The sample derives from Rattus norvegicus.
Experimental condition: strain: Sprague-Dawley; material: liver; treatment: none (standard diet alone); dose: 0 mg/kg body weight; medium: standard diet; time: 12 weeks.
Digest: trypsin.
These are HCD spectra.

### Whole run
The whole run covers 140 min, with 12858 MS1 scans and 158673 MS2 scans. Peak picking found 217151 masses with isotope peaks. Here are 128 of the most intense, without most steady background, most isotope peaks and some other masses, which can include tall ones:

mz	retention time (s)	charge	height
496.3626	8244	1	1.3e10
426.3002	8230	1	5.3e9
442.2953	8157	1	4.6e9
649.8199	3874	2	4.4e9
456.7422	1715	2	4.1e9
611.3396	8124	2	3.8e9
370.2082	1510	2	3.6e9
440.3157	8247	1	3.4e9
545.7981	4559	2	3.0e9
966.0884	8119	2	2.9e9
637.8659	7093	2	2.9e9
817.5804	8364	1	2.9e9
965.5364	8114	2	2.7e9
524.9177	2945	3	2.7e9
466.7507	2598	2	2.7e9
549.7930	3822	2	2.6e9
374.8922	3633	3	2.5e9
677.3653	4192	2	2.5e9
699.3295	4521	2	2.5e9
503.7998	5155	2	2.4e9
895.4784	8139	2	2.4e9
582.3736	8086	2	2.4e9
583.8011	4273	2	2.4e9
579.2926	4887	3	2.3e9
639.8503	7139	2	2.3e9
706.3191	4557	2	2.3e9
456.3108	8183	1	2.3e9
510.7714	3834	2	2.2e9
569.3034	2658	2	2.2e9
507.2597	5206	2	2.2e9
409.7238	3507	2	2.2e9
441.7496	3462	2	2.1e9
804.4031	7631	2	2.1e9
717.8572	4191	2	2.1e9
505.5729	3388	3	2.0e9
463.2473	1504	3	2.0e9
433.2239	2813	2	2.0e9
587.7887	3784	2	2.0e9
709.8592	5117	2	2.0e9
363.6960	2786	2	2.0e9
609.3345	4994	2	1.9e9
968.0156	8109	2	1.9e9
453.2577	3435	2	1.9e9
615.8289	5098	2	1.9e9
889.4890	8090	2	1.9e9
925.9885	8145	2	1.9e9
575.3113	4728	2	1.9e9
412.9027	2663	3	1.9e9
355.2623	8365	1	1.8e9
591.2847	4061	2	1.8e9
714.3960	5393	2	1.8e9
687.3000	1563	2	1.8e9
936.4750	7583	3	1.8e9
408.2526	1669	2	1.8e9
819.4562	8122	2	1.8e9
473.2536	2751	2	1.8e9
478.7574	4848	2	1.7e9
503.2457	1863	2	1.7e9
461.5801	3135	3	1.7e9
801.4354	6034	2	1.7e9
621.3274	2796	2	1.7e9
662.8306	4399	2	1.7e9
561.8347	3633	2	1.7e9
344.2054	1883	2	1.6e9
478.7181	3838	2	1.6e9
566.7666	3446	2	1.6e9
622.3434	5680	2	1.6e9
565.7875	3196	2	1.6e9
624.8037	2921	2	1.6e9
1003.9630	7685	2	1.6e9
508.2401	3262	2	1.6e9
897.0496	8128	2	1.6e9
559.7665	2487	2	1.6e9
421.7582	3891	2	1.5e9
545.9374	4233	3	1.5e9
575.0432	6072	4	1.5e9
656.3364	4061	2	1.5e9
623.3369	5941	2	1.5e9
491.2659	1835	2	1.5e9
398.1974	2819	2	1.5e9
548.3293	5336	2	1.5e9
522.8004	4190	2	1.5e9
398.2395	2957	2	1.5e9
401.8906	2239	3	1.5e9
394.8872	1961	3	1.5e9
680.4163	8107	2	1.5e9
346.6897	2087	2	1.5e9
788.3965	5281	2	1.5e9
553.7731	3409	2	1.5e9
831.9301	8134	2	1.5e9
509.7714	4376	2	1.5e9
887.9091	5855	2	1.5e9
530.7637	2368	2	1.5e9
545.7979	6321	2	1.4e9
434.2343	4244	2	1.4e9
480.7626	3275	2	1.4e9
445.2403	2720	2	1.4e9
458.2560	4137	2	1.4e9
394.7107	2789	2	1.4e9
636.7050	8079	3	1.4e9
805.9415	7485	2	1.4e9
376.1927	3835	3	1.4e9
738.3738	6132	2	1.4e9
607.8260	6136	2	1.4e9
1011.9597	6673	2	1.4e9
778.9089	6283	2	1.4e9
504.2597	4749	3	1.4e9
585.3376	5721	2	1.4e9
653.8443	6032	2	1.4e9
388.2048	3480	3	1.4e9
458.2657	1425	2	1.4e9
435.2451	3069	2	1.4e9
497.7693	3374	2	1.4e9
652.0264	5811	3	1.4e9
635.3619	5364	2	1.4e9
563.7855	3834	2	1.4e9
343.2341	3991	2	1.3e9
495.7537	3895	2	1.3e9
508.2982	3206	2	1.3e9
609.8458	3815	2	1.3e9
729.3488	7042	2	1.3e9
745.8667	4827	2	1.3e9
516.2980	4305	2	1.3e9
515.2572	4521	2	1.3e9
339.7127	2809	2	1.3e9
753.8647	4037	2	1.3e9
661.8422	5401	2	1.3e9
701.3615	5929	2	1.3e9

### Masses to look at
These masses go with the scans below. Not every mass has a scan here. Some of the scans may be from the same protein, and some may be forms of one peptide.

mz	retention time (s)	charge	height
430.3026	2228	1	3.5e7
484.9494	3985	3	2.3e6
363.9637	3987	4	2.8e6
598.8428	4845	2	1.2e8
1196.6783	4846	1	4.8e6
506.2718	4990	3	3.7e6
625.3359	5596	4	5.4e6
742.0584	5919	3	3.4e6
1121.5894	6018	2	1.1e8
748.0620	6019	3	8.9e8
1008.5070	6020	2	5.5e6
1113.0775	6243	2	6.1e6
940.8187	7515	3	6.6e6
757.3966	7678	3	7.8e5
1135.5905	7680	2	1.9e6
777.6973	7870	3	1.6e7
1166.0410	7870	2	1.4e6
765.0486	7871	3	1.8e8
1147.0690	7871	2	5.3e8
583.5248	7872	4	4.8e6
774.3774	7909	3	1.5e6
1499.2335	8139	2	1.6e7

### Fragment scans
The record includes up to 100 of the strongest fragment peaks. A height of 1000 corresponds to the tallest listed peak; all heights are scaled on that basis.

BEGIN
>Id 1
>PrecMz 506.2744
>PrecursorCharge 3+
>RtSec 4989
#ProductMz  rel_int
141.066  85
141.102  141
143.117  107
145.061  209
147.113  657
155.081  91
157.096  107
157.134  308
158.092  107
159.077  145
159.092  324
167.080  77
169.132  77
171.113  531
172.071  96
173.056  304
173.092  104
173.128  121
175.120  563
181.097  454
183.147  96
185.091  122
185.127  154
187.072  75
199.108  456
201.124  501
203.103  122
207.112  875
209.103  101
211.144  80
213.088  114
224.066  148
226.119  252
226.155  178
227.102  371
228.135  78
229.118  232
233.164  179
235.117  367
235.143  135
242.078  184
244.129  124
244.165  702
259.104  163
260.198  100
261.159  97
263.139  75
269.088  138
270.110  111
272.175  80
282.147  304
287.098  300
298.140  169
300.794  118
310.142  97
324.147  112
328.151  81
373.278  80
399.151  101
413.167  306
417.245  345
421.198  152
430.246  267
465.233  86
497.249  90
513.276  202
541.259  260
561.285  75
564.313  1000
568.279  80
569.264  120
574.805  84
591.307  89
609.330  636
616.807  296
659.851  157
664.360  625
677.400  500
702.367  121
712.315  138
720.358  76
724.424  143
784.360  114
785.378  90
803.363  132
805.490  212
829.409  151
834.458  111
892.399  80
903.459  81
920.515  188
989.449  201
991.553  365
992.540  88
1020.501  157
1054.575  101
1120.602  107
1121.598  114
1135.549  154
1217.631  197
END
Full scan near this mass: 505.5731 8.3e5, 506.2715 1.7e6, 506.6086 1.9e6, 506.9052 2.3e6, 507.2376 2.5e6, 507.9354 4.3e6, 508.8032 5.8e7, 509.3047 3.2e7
Peaks accounted for: 175.120 is y1, 417.245 is y3, 564.313 is y4, 677.400 is y5, 805.490 is y6, 920.515 is y7, 991.553 is y8, 1120.602 is y9, 1217.631 is y10, 609.330 is y10^2+, 659.851 is y11^2+, 199.108 is b2, 712.315 is b7, 158.092 is y1-NH3, 181.097 is b2-H2O, 282.147 is b3-H2O, 171.113 is a2, 298.140 is int PEA, 310.142 is int TPE-H2O, 328.151 is int TPE, 413.167 is int PEAD, 541.259 is int PEADK, 1121.598 is y9 M+1
First choice: PTTPEADKIFLER (prob. 99%)
From: Glutamate dehydrogenase 1, mitochondrial (Glud1, P10860)

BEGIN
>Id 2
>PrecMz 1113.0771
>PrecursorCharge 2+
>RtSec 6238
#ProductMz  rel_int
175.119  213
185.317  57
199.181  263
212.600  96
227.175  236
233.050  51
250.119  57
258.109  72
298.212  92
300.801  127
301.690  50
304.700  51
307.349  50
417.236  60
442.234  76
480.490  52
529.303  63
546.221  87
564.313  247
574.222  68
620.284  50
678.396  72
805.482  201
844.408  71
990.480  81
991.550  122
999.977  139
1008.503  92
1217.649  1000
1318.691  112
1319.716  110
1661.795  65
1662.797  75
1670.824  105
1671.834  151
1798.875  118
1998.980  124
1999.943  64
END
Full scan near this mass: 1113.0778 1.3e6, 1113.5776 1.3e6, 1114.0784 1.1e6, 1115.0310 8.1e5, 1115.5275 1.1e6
Against scan 1, the neutral mass is about 708.34 Da heavier. The peaks in common include scan 1's y1, y4, y6, y8 and y10.
Peaks accounted for: 175.119 is y1, 564.313 is y4, 805.482 is y6, 991.550 is y8, 1217.649 is y10, 1318.691 is y11, 1670.824 is y15, 1798.875 is y17, 1998.980 is y19, 999.977 is y19^2+, 227.175 is b2, 298.212 is b3, 1008.503 is b11, 990.480 is b11-H2O, 199.181 is a2, 258.109 is int AEG, 1671.834 is y15 M+1
First choice: IIAEGAN[-17.0265]GPTTPEADKIFLER (prob. 70%)
From: Glutamate dehydrogenase 1, mitochondrial (Glud1, P10860), if the peptide is right

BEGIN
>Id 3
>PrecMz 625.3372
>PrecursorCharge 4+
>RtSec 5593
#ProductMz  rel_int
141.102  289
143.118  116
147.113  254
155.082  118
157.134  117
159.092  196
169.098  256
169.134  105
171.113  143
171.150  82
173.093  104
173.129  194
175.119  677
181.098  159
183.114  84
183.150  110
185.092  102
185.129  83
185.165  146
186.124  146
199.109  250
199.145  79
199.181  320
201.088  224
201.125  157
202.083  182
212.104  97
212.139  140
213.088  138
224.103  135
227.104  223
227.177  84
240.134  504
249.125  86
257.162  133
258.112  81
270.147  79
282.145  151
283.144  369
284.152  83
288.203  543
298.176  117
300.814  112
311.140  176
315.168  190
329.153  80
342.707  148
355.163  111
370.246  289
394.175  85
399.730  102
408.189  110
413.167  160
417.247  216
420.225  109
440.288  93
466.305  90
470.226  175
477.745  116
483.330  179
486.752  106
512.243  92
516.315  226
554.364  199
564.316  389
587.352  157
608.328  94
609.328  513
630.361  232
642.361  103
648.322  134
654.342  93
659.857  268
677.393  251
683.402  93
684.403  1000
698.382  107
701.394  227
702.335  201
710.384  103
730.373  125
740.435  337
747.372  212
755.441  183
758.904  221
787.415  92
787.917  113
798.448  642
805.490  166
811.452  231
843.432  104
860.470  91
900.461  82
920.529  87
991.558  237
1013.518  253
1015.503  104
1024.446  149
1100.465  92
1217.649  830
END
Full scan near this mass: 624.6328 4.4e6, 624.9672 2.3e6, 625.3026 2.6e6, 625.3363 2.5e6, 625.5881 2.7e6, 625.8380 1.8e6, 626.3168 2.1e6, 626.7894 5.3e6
Peaks accounted for: 175.119 is y1, 417.247 is y3, 564.316 is y4, 677.393 is y5, 805.490 is y6, 920.529 is y7, 991.558 is y8, 1217.649 is y10, 609.328 is y10^2+, 659.857 is y11^2+, 710.384 is y12^2+, 758.904 is y13^2+, 787.415 is y14^2+, 257.162 is b2, 370.246 is b3, 483.330 is b4, 554.364 is b5, 683.402 is b6, 740.435 is b7, 811.452 is b8, 240.134 is b2-NH3, 466.305 is b4-NH3, 315.168 is int ADK, 413.167 is int PEAD, 654.342 is int PEADKI, 787.917 is y14^2+ M+1
First choice: [+57.0215]-AKIIAEGANGPTTPEADKIFLER (prob. 40%); or AK[+57.0215]IIAEGANGPTTPEADKIFLER (prob. 35%)
From: Glutamate dehydrogenase 1, mitochondrial (Glud1, P10860), if the peptide is right

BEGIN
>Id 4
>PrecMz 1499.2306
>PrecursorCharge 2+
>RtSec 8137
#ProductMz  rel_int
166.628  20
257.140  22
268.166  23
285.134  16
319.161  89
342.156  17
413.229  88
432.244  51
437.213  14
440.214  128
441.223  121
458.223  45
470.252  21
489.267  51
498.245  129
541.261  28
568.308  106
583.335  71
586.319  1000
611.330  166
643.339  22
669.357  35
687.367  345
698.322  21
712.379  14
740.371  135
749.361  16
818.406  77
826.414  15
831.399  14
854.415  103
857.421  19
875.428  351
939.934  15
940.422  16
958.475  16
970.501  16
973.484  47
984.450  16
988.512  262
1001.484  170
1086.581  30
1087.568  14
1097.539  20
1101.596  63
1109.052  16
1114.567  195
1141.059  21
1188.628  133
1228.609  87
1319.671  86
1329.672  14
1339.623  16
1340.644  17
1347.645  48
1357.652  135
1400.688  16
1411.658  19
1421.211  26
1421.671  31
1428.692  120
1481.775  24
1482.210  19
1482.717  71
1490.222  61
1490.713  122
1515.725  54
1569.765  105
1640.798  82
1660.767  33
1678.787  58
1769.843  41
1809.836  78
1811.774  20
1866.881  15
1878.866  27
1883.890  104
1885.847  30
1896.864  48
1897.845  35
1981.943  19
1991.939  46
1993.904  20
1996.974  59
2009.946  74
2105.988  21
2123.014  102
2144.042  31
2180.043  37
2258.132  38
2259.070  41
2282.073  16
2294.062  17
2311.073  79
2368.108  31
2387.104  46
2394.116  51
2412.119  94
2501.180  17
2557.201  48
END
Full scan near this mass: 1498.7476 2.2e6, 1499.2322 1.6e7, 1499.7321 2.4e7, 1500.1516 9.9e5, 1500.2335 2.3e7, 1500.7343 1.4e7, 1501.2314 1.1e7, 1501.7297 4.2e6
Peaks accounted for: 319.161 is y3, 432.244 is y4, 489.267 is y5, 586.319 is y6, 687.367 is y7, 818.406 is y8, 875.428 is y9, 988.512 is y10, 1101.596 is y11, 1188.628 is y12, 1319.671 is y13, 1482.717 is y14, 1569.765 is y15, 1640.798 is y16, 1769.843 is y17, 1883.890 is y18, 1996.974 is y19, 2144.042 is y20, 2387.104 is y22, 1347.645 is y25^2+, 441.223 is b4, 498.245 is b5, 611.330 is b6, 740.371 is b7, 854.415 is b8, 1001.484 is b9, 1114.567 is b10, 1228.609 is b11, 1357.652 is b12, 1428.692 is b13, 1515.725 is b14, 1678.787 is b15, 1809.836 is b16, 1896.864 is b17, 2009.946 is b18, 2123.014 is b19, 2180.043 is b20, 2311.073 is b21, 2412.119 is b22, 568.308 is y6-H2O, 669.357 is y7-H2O, 857.421 is y9-H2O, 970.501 is y10-H2O, 984.450 is b9-NH3, 1097.539 is b10-NH3, 1411.658 is b13-NH3, 749.361 is b14-H2O^2+, 1660.767 is b15-H2O, 939.934 is b17-H2O^2+, 940.422 is b17-NH3^2+, 1991.939 is b18-H2O, 2105.988 is b19-NH3, 2294.062 is b21-NH3, 2394.116 is b22-H2O, 413.229 is a4, 470.252 is a5, 583.335 is a6, 712.379 is a7, 973.484 is a9, 1400.688 is a13, 1981.943 is a18, 1490.222 is precursor-H2O^2+, 1490.713 is precursor-NH3^2+, 257.140 is int FH-CO, 268.166 is int PGL, 285.134 is int FH, 342.156 is int FHG, 437.213 is int HGIE, 440.214 is int PGLGD
First choice: GVFHGIENFINEASYMSILGMTPGLGDK (prob. 99%)
From: Glutamate dehydrogenase 1, mitochondrial (Glud1, P10860)

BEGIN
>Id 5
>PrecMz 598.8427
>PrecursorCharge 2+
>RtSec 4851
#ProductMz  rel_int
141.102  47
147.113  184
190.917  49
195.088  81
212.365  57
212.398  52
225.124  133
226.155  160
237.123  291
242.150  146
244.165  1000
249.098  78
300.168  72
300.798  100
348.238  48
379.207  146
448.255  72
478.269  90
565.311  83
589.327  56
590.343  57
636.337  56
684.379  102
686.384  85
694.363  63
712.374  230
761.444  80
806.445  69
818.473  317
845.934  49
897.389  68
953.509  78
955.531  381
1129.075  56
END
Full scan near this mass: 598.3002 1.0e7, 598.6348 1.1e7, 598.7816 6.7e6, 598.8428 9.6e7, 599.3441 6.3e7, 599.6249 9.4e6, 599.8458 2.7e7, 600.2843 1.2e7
Peaks accounted for: 147.113 is y1, 244.165 is y2, 448.255 is y4, 761.444 is y7, 818.473 is y8, 955.531 is y9, 478.269 is y9^2+, 242.150 is b2, 379.207 is b3, 636.337 is b6, 806.445 is b8, 953.509 is b9, 226.155 is y2-H2O, 225.124 is b2-NH3, 195.088 is int HG
First choice: LQHGSILGFPK (prob. 99%)
From: Glutamate dehydrogenase 1, mitochondrial (Glud1, P10860)

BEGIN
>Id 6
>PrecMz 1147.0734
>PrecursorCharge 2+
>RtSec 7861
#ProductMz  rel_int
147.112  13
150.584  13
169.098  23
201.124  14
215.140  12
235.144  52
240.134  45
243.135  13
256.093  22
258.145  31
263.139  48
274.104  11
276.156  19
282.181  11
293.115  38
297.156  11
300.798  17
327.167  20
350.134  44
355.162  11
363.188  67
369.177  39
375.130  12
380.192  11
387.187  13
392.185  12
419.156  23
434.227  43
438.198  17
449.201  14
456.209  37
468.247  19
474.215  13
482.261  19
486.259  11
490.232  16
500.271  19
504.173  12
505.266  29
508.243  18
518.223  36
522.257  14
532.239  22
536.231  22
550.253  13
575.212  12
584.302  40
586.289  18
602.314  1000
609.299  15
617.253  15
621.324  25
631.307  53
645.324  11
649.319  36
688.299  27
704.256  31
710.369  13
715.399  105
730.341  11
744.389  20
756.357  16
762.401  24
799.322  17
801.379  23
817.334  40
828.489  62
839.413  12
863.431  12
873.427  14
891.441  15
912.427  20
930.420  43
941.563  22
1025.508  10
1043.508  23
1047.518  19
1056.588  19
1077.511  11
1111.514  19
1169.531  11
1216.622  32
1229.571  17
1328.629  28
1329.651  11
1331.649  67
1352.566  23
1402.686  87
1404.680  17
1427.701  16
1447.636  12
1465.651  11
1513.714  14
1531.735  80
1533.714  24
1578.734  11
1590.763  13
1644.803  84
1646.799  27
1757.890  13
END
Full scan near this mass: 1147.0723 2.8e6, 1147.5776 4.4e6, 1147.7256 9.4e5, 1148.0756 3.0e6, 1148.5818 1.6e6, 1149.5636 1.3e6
Peaks accounted for: 147.112 is y1, 276.156 is y2, 363.188 is y3, 434.227 is y4, 505.266 is y5, 602.314 is y6, 715.399 is y7, 828.489 is y8, 941.563 is y9, 1056.588 is y10, 1216.622 is y11, 1331.649 is y12, 1402.686 is y13, 1531.735 is y14, 1644.803 is y15, 1757.890 is y16, 263.139 is b2, 392.185 is b3, 449.201 is b4, 536.231 is b5, 649.319 is b6, 762.401 is b7, 891.441 is b8, 1077.511 is b10, 1352.566 is b12, 1465.651 is b13, 1578.734 is b14, 258.145 is y2-H2O, 584.302 is y6-H2O, 1513.714 is y14-H2O, 518.223 is b5-H2O, 631.307 is b6-H2O, 744.389 is b7-H2O, 873.427 is b8-H2O, 1447.636 is b13-H2O, 235.144 is a2, 508.243 is a5, 621.324 is a6, 169.098 is int PA, 201.124 is int SI, 215.140 is int LE-CO, 240.134 is int PAA, 243.135 is int LE, 256.093 is int EGS-H2O, 274.104 is int EGS, 282.181 is int IPA, 293.115 is int YE, 327.167 is int PAAS, 350.134 is int YEG, 387.187 is int EGSI, 456.209 is int PAASE, 504.173 is int DC[+57.0215]DI
First choice: VYEGSILEADC[+57.0215]DILIPAASEK (prob. 99%)
From: Glutamate dehydrogenase 1, mitochondrial (Glud1, P10860)

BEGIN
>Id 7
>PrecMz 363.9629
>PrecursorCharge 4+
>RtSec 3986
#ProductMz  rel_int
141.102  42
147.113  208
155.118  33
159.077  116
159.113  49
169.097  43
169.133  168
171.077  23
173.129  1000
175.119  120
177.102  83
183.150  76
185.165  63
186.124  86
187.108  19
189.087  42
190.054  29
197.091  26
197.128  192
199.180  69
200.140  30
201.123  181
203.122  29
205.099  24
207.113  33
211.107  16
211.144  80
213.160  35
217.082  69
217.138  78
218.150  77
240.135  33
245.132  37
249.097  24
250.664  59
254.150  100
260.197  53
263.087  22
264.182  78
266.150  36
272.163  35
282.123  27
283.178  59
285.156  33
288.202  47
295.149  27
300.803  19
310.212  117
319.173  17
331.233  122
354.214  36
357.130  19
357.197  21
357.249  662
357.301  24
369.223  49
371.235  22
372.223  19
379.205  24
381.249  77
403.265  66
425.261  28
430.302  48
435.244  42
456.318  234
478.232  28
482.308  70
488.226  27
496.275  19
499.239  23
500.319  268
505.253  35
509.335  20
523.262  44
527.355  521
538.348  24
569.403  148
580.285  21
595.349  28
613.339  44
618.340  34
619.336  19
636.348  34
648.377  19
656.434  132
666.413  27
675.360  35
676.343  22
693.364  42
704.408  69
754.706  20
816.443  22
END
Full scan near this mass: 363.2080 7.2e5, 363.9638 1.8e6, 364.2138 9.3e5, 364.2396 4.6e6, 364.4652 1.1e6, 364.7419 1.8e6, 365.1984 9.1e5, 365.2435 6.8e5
Relative to scan 5, the neutral mass is about 256.15 Da heavier. Recurring here: that scan's b3, b6 and y1. Shifted by that mass: scan 5's y2 to 500.319 (y4 here), y4 to 704.408 (y6 here).
Peaks accounted for: 147.113 is y1, 218.150 is y2, 403.265 is y3, 500.319 is y4, 250.664 is y4^2+, 704.408 is y6, 379.205 is b3, 523.262 is b5, 636.348 is b6, 618.340 is b11^2+, 200.140 is y2-H2O, 201.123 is y2-NH3, 482.308 is y4-H2O, 505.253 is b5-H2O
First choice: LQHGSILGFPK[+57.0215]AK (prob. 90%)
From: Glutamate dehydrogenase 1, mitochondrial (Glud1, P10860)

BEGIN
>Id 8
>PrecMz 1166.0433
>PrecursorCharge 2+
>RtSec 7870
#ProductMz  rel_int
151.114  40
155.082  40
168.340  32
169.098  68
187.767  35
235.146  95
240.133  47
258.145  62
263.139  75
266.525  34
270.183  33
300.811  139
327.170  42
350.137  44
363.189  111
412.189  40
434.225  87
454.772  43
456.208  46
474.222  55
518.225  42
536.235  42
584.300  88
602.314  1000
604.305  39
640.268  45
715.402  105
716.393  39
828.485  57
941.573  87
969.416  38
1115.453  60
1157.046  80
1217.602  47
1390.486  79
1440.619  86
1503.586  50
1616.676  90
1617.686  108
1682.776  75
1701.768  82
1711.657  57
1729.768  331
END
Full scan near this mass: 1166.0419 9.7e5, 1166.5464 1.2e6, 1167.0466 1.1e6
Against scan 6, this peptide measures about 37.94 Da heavier. Shared peaks include that scan's b2, b5, y3, y4, y6, y7, y8 and y9. Moved by the same mass: that scan's b10 to 1115.453, b13 to 1503.586, b14 to 1616.676, y13 to 1440.619, y15 to 1682.776.
Peaks accounted for: 363.189 is y3, 434.225 is y4, 602.314 is y6, 715.402 is y7, 828.485 is y8, 941.573 is y9, 1440.619 is y13, 1682.776 is y15, 263.139 is b2, 536.235 is b5, 1115.453 is b10, 1503.586 is b13, 1616.676 is b14, 1729.768 is b15, 258.145 is y2-H2O, 584.300 is y6-H2O, 518.225 is b5-H2O, 235.146 is a2, 1701.768 is a15, 1157.046 is precursor-H2O^2+, 169.098 is int PA, 240.133 is int PAA, 350.137 is int YEG, 456.208 is int PAASE, 1617.686 is b14 M+1
First choice: VYEGSILEADC[+57.0215]DILIPAASEK, carrying a calcium ion in place of two protons (+37.947 Da) at an undetermined site (prob. 90%)
From: Glutamate dehydrogenase 1, mitochondrial (Glud1, P10860)

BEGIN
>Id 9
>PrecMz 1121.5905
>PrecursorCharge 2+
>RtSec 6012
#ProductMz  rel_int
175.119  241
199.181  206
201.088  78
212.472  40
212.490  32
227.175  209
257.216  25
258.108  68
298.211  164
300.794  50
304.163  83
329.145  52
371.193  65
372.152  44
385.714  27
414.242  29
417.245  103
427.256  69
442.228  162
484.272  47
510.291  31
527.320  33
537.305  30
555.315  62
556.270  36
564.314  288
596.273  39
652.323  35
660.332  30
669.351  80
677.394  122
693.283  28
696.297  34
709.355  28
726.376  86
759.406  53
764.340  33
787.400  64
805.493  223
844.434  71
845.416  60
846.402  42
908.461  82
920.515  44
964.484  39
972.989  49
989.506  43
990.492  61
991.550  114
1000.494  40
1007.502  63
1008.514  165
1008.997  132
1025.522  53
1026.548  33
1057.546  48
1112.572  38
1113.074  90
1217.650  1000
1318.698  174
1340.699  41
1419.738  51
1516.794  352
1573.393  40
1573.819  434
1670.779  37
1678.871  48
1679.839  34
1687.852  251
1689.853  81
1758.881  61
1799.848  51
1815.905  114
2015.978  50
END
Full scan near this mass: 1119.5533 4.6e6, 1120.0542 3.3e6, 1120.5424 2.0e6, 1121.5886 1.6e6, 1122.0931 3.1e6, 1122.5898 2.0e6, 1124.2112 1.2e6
Compared with scan 1, the neutral mass is about 725.37 Da heavier. Recurring here: that scan's y1, y3, y4, y5, y6, y7, y8 and y10.
Peaks accounted for: 175.119 is y1, 304.163 is y2, 417.245 is y3, 564.314 is y4, 677.394 is y5, 805.493 is y6, 920.515 is y7, 991.550 is y8, 1217.650 is y10, 1318.698 is y11, 1419.738 is y12, 1516.794 is y13, 1573.819 is y14, 787.400 is y14^2+, 1687.852 is y15, 844.434 is y15^2+, 1758.881 is y16, 1815.905 is y17, 908.461 is y17^2+, 972.989 is y18^2+, 2015.978 is y19, 1008.514 is y19^2+, 227.175 is b2, 298.211 is b3, 427.256 is b4, 484.272 is b5, 555.315 is b6, 669.351 is b7, 726.376 is b8, 1025.522 is b11, 1678.871 is b17, 964.484 is y18-NH3^2+, 537.305 is b6-H2O, 652.323 is b7-NH3, 709.355 is b8-NH3, 1007.502 is b11-H2O, 199.181 is a2, 527.320 is a6, 1112.572 is precursor-H2O^2+, 1113.074 is precursor-NH3^2+, 201.088 is int AE, 258.108 is int AEG, 329.145 is int AEGA, 371.193 is int IAEG, 372.152 is int EGAN
First choice: IIAEGANGPTTPEADKIFLER (prob. 99%)
From: Glutamate dehydrogenase 1, mitochondrial (Glud1, P10860)

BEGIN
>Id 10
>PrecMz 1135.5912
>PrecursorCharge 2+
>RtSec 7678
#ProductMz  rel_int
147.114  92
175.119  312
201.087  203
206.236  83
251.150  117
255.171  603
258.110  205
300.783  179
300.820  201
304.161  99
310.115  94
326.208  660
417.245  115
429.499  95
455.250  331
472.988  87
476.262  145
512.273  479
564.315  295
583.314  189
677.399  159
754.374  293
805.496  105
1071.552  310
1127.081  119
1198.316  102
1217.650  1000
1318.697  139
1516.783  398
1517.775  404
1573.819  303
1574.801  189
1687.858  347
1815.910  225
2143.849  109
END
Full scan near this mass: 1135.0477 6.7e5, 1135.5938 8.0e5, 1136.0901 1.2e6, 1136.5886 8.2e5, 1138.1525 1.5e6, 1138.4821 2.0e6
Compared with scan 9, this peptide measures about 28.00 Da heavier. Recurring here: scan 9's y5, y6, y10, y11, y13, y14, y15 and y17. Shifted by that mass: scan 9's b2 to 255.171, b3 to 326.208, b4 to 455.250, b5 to 512.273, b6 to 583.314.
Peaks accounted for: 175.119 is y1, 304.161 is y2, 417.245 is y3, 564.315 is y4, 677.399 is y5, 805.496 is y6, 1217.650 is y10, 1318.697 is y11, 1516.783 is y13, 1573.819 is y14, 1687.858 is y15, 1815.910 is y17, 255.171 is b2, 326.208 is b3, 455.250 is b4, 512.273 is b5, 583.314 is b6, 754.374 is b8, 1127.081 is precursor-NH3^2+, 201.087 is int AE, 258.110 is int AEG, 1517.775 is y13 M+1
First choice: [+27.9949]-IIAEGANGPTTPEADKIFLER (prob. 90%)
From: Glutamate dehydrogenase 1, mitochondrial (Glud1, P10860)

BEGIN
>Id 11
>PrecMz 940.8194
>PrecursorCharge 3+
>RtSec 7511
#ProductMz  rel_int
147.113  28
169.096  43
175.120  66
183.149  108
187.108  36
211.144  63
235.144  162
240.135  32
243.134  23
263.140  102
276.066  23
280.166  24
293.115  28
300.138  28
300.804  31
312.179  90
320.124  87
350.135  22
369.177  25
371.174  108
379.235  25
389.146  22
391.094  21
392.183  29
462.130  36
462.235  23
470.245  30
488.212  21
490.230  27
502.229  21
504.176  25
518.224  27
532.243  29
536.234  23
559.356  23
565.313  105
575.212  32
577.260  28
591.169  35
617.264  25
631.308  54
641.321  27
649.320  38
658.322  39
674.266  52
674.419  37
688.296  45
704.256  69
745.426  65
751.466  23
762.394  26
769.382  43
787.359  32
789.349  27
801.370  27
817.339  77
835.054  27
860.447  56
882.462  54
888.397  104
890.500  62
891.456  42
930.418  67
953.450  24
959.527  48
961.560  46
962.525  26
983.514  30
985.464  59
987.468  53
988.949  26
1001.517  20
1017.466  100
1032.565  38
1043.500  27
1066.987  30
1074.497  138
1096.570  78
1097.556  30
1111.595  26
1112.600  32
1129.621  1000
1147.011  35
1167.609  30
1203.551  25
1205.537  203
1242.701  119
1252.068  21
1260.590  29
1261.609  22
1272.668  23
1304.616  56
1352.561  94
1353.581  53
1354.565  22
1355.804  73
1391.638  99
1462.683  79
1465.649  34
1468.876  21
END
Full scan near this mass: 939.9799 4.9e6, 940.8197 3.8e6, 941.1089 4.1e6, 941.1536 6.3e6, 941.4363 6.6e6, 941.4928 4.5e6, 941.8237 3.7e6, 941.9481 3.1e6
Against scan 6, the neutral mass is about 527.30 Da heavier. Shared peaks include that scan's b3, b5, b6, b7, b8, b12, b13 and y1. Moved by the same mass: that scan's y3 to 890.500 (y7 here), y5 to 1032.565 (y9 here), y6 to 1129.621 (y10 here), y7 to 1242.701 (y11 here), y8 to 1355.804 (y12 here).
Peaks accounted for: 147.113 is y1, 674.419 is y5, 890.500 is y7, 1032.565 is y9, 1129.621 is y10, 565.313 is y10^2+, 1242.701 is y11, 1355.804 is y12, 1468.876 is y13, 263.140 is b2, 392.183 is b3, 536.234 is b5, 649.320 is b6, 762.394 is b7, 891.456 is b8, 1352.561 is b12, 1465.649 is b13, 1111.595 is y10-H2O, 1112.600 is y10-NH3, 518.224 is b5-H2O, 631.308 is b6-H2O, 235.144 is a2, 240.135 is int PAA, 350.135 is int YEG, 389.146 is int C[+57.0215]DI, 391.094 is int DC[+57.0215]D, 462.130 is int ADC[+57.0215]D, 502.229 is int C[+57.0215]DIL, 504.176 is int DC[+57.0215]DI, 641.321 is int PAASEK[+57.0215]
First choice: VYEGSILEADC[+57.0215]DILIPAASEK[+57.0215]QLTK (prob. 65%)
From: Glutamate dehydrogenase 1, mitochondrial (Glud1, P10860), if the peptide is right

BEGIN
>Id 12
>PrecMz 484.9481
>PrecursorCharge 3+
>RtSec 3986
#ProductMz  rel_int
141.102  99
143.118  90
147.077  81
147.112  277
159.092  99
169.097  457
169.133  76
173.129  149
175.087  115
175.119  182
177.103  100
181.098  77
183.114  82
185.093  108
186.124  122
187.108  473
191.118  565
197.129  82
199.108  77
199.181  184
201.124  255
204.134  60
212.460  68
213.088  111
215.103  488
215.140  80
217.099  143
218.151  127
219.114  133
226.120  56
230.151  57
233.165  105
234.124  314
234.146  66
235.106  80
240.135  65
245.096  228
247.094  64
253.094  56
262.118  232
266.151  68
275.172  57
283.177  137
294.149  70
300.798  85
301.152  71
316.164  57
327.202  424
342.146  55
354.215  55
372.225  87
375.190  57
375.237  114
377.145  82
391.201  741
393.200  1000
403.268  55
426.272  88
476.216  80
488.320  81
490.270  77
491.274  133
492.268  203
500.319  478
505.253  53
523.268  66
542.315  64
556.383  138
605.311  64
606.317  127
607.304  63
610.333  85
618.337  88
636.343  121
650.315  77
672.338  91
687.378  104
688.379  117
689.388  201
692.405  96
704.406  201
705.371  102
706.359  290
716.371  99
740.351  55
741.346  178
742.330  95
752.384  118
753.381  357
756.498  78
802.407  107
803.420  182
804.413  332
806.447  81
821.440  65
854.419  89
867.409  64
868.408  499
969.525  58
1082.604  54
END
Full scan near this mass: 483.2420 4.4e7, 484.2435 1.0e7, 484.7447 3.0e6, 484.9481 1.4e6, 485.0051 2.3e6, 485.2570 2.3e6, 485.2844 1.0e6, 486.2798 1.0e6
Peaks accounted for: 147.112 is y1, 218.151 is y2, 403.268 is y3, 500.319 is y4, 704.406 is y6, 523.268 is b5, 636.343 is b6, 806.447 is b8, 618.337 is b11^2+, 201.124 is y2-NH3, 687.378 is y6-NH3, 505.253 is b5-H2O
First choice: LQHGSILGFPK[+57.0215]AK (prob. 30%); or LQHGSILGFPKAK[+57.0215] (prob. 10%)
From: Glutamate dehydrogenase 1, mitochondrial (Glud1, P10860), if the peptide is right

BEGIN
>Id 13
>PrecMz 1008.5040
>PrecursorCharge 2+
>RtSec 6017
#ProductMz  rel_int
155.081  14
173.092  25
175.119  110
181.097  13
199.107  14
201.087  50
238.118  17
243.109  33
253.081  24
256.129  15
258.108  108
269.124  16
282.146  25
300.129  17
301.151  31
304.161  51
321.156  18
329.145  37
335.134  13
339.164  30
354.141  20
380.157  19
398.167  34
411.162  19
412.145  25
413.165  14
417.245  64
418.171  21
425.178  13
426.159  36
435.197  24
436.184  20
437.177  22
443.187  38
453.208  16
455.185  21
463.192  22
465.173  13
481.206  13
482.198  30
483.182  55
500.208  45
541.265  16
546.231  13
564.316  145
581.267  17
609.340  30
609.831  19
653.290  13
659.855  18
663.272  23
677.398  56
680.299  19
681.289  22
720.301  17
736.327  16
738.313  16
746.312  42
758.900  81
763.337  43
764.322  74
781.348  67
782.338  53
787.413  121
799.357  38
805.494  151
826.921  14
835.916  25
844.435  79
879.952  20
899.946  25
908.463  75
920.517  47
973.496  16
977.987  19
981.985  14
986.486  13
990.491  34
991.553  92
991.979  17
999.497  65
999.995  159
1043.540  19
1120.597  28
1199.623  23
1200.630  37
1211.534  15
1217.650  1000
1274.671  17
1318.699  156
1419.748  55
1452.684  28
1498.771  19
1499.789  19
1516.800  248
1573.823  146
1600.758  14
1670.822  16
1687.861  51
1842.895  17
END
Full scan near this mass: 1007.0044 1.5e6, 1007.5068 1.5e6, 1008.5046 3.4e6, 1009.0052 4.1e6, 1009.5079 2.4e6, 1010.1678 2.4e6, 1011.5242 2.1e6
Relative to scan 9, this peptide measures about 226.17 Da lighter. The two peak together, so the shorter may have broken off the longer in the ion source. The peaks in common include that scan's y11, y12, y13, y14, y14^2+, y15, y15^2+ and y17^2+. Shifted by that mass: scan 9's b4 to 201.087 (b2 here), b6 to 329.145 (b4 here), b7 to 443.187 (b5 here), b8 to 500.208 (b6 here), b11 to 799.357 (b9 here).
Peaks accounted for: 175.119 is y1, 304.161 is y2, 417.245 is y3, 564.316 is y4, 677.398 is y5, 805.494 is y6, 920.517 is y7, 991.553 is y8, 1120.597 is y9, 1217.650 is y10, 1318.699 is y11, 659.855 is y11^2+, 1419.748 is y12, 1516.800 is y13, 758.900 is y13^2+, 1573.823 is y14, 787.413 is y14^2+, 1687.861 is y15, 844.435 is y15^2+, 879.952 is y16^2+, 908.463 is y17^2+, 201.087 is b2, 258.108 is b3, 329.145 is b4, 443.187 is b5, 500.208 is b6, 799.357 is b9, 1452.684 is b15, 1200.630 is y10-NH3, 1670.822 is y15-NH3, 835.916 is y15-NH3^2+, 899.946 is y17-NH3^2+, 425.178 is b5-H2O, 426.159 is b5-NH3, 482.198 is b6-H2O, 483.182 is b6-NH3, 680.299 is b8-H2O, 681.289 is b8-NH3, 781.348 is b9-H2O, 782.338 is b9-NH3, 173.092 is a2, 301.151 is a4, 999.497 is precursor-H2O^2+, 999.995 is precursor-NH3^2+, 155.081 is int GP, 181.097 is int PT-H2O, 199.107 is int PT, 238.118 is int GPT-H2O, 243.109 is int GAN, 256.129 is int GPT, 269.124 is int NGP, 300.129 is int GANG, 413.165 is int PEAD, 541.265 is int PEADK
First choice: AEGANGPTTPEADKIFLER (prob. 99%)
From: Glutamate dehydrogenase 1, mitochondrial (Glud1, P10860)

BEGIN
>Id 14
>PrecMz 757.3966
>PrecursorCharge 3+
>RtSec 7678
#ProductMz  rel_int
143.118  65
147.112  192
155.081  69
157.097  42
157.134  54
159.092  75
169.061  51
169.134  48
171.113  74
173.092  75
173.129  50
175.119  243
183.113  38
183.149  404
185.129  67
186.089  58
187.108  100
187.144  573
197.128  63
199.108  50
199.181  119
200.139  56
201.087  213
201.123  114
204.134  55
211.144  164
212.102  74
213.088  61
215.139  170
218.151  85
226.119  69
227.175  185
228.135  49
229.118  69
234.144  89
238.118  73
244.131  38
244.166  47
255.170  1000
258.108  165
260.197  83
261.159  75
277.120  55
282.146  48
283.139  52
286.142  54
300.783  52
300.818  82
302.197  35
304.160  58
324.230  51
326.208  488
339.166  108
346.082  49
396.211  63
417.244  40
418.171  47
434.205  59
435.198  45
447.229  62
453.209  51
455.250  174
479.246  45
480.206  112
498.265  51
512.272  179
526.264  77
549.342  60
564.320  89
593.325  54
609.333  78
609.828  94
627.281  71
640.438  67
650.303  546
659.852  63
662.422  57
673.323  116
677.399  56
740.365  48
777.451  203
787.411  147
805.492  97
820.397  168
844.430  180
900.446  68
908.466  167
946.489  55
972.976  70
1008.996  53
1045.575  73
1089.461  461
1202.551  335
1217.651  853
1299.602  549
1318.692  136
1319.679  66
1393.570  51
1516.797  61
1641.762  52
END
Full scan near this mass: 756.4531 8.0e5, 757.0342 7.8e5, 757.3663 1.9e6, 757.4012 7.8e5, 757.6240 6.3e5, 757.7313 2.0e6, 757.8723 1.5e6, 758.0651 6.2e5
Same neutral mass as scan 10, at another charge and at about the same time. The peaks in common include that scan's y2, y3, y4, y5, y6, y10, y11 and y13.
Peaks accounted for: 175.119 is y1, 304.160 is y2, 417.244 is y3, 564.320 is y4, 677.399 is y5, 805.492 is y6, 1217.651 is y10, 609.333 is y10^2+, 1318.692 is y11, 659.852 is y11^2+, 1516.797 is y13, 787.411 is y14^2+, 844.430 is y15^2+, 908.466 is y17^2+, 972.976 is y18^2+, 255.170 is b2, 326.208 is b3, 455.250 is b4, 512.272 is b5, 227.175 is a2, 258.108 is int AEG
First choice: [+27.9949]-IIAEGANGPTTPEADKIFLER (prob. 90%)
From: Glutamate dehydrogenase 1, mitochondrial (Glud1, P10860)

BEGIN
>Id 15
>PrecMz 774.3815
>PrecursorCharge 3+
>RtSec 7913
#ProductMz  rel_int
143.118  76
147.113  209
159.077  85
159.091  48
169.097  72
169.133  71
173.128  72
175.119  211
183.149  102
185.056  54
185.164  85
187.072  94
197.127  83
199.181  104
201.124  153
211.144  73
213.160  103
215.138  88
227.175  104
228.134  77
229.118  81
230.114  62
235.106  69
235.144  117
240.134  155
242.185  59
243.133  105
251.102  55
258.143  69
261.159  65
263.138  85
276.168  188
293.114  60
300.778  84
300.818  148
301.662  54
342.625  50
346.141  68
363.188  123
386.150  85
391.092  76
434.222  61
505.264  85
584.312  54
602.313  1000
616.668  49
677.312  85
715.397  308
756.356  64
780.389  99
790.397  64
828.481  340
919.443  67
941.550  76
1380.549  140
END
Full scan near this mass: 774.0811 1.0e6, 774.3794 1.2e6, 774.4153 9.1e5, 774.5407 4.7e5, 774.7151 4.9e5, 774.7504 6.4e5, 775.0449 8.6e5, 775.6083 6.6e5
Compared with scan 6, this peptide measures about 27.99 Da heavier. The peaks in common include that scan's b2, y1, y3, y4, y5, y6, y7 and y8. Moved by the same mass: that scan's b6 to 677.312, b7 to 790.397, b8 to 919.443, b12 to 1380.549.
Peaks accounted for: 147.113 is y1, 363.188 is y3, 434.222 is y4, 505.264 is y5, 602.313 is y6, 301.662 is y6^2+, 715.397 is y7, 828.481 is y8, 263.138 is b2, 677.312 is b6, 790.397 is b7, 919.443 is b8, 1380.549 is b12, 258.143 is y2-H2O, 235.144 is a2, 159.077 is int AS, 169.097 is int PA, 183.149 is int IP-CO, 187.072 is int EG, 199.181 is int IL-CO, 201.124 is int S[+27.9949]I-CO, 211.144 is int IP, 215.138 is int LE-CO, 227.175 is int IL, 229.118 is int S[+27.9949]I, 230.114 is int AAS, 240.134 is int PAA, 243.133 is int LE, 293.114 is int YE, 391.092 is int DC[+57.0215]D
First choice: VYEGS[+27.9949]ILEADC[+57.0215]DILIPAASEK (prob. 75%); or [+27.9949]-VYEGSILEADC[+57.0215]DILIPAASEK (prob. 5%)
From: Glutamate dehydrogenase 1, mitochondrial (Glud1, P10860)

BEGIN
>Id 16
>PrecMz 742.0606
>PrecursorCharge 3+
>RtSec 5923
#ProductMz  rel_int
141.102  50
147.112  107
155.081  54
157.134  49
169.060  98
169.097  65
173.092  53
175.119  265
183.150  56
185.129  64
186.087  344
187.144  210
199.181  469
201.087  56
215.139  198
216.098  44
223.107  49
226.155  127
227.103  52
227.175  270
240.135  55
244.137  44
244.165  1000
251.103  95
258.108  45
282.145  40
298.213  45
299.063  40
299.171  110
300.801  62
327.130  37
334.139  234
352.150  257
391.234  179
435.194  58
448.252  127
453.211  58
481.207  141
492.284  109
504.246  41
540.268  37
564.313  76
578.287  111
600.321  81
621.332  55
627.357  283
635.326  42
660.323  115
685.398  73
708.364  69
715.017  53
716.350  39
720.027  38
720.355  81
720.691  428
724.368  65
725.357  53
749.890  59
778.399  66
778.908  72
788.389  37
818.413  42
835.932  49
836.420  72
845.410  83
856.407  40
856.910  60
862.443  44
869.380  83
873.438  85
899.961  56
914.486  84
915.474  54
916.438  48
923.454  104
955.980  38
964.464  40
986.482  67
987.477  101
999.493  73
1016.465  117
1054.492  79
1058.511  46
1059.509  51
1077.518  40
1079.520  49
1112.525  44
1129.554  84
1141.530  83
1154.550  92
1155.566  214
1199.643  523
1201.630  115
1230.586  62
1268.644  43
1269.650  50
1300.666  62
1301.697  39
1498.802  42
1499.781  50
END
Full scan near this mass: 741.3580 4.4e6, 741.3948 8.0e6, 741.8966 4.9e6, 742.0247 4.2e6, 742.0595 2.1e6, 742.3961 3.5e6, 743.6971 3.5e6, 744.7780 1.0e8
Peaks accounted for: 175.119 is y1, 564.313 is y4, 1199.643 is y10, 600.321 is y10^2+, 1300.666 is y11, 1498.802 is y13, 749.890 is y13^2+, 778.399 is y14^2+, 999.493 is y19^2+, 227.175 is b2, 298.213 is b3, 862.443 is y16-NH3^2+, 708.364 is b8-H2O, 199.181 is a2, 258.108 is int AEG
First choice: IIAEGANGPTTPEAD[-18.0106]KIFLER (prob. 30%); or IIAEGANGPTTPE[-18.0106]ADKIFLER (prob. 5%)
From: Glutamate dehydrogenase 1, mitochondrial (Glud1, P10860), if the peptide is right

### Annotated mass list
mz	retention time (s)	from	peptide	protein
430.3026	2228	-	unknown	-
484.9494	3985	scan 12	LQHGSILGFPK[+57.0215]AK (only a guess)	Glud1, if the peptide is right
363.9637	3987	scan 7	LQHGSILGFPK[+57.0215]AK	Glud1
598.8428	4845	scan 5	LQHGSILGFPK	Glud1
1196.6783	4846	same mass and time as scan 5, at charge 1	LQHGSILGFPK	Glud1
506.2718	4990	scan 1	PTTPEADKIFLER	Glud1
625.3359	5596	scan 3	[+57.0215]-AKIIAEGANGPTTPEADKIFLER (only a guess)	Glud1, if the peptide is right
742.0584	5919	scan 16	IIAEGANGPTTPEAD[-18.0106]KIFLER (only a guess)	Glud1, if the peptide is right
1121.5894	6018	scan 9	IIAEGANGPTTPEADKIFLER	Glud1
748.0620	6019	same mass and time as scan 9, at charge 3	IIAEGANGPTTPEADKIFLER	Glud1
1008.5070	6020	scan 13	AEGANGPTTPEADKIFLER	Glud1
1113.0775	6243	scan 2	IIAEGAN[-17.0265]GPTTPEADKIFLER (uncertain)	Glud1, if the peptide is right
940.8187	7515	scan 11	VYEGSILEADC[+57.0215]DILIPAASEK[+57.0215]QLTK (uncertain)	Glud1, if the peptide is right
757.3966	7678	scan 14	[+27.9949]-IIAEGANGPTTPEADKIFLER	Glud1
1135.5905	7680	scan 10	[+27.9949]-IIAEGANGPTTPEADKIFLER	Glud1
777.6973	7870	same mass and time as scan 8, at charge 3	VYEGSILEADC[+57.0215]DILIPAASEK with a calcium ion in place of two protons (+37.947 Da) (unlocalised)	Glud1
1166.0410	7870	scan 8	VYEGSILEADC[+57.0215]DILIPAASEK plus a calcium ion in place of two protons (+37.947 Da), site not determined	Glud1
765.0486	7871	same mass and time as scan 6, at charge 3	VYEGSILEADC[+57.0215]DILIPAASEK	Glud1
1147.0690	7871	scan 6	VYEGSILEADC[+57.0215]DILIPAASEK	Glud1
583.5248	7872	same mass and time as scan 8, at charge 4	VYEGSILEADC[+57.0215]DILIPAASEK + a calcium ion in place of two protons (+37.947 Da) (site open)	Glud1
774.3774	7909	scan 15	VYEGS[+27.9949]ILEADC[+57.0215]DILIPAASEK (site uncertain)	Glud1
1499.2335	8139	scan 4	GVFHGIENFINEASYMSILGMTPGLGDK	Glud1

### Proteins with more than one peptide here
- Scans 1, 4, 5, 6, 7, 8, 9, 10, 13, 14 and 15: 7 peptides of Glutamate dehydrogenase 1, mitochondrial (Glud1, P10860). These scans cover residues 275-302, 353-386 and 400-420 of its 558 residues. Scans 2, 3, 11, 12 and 16 may belong here too.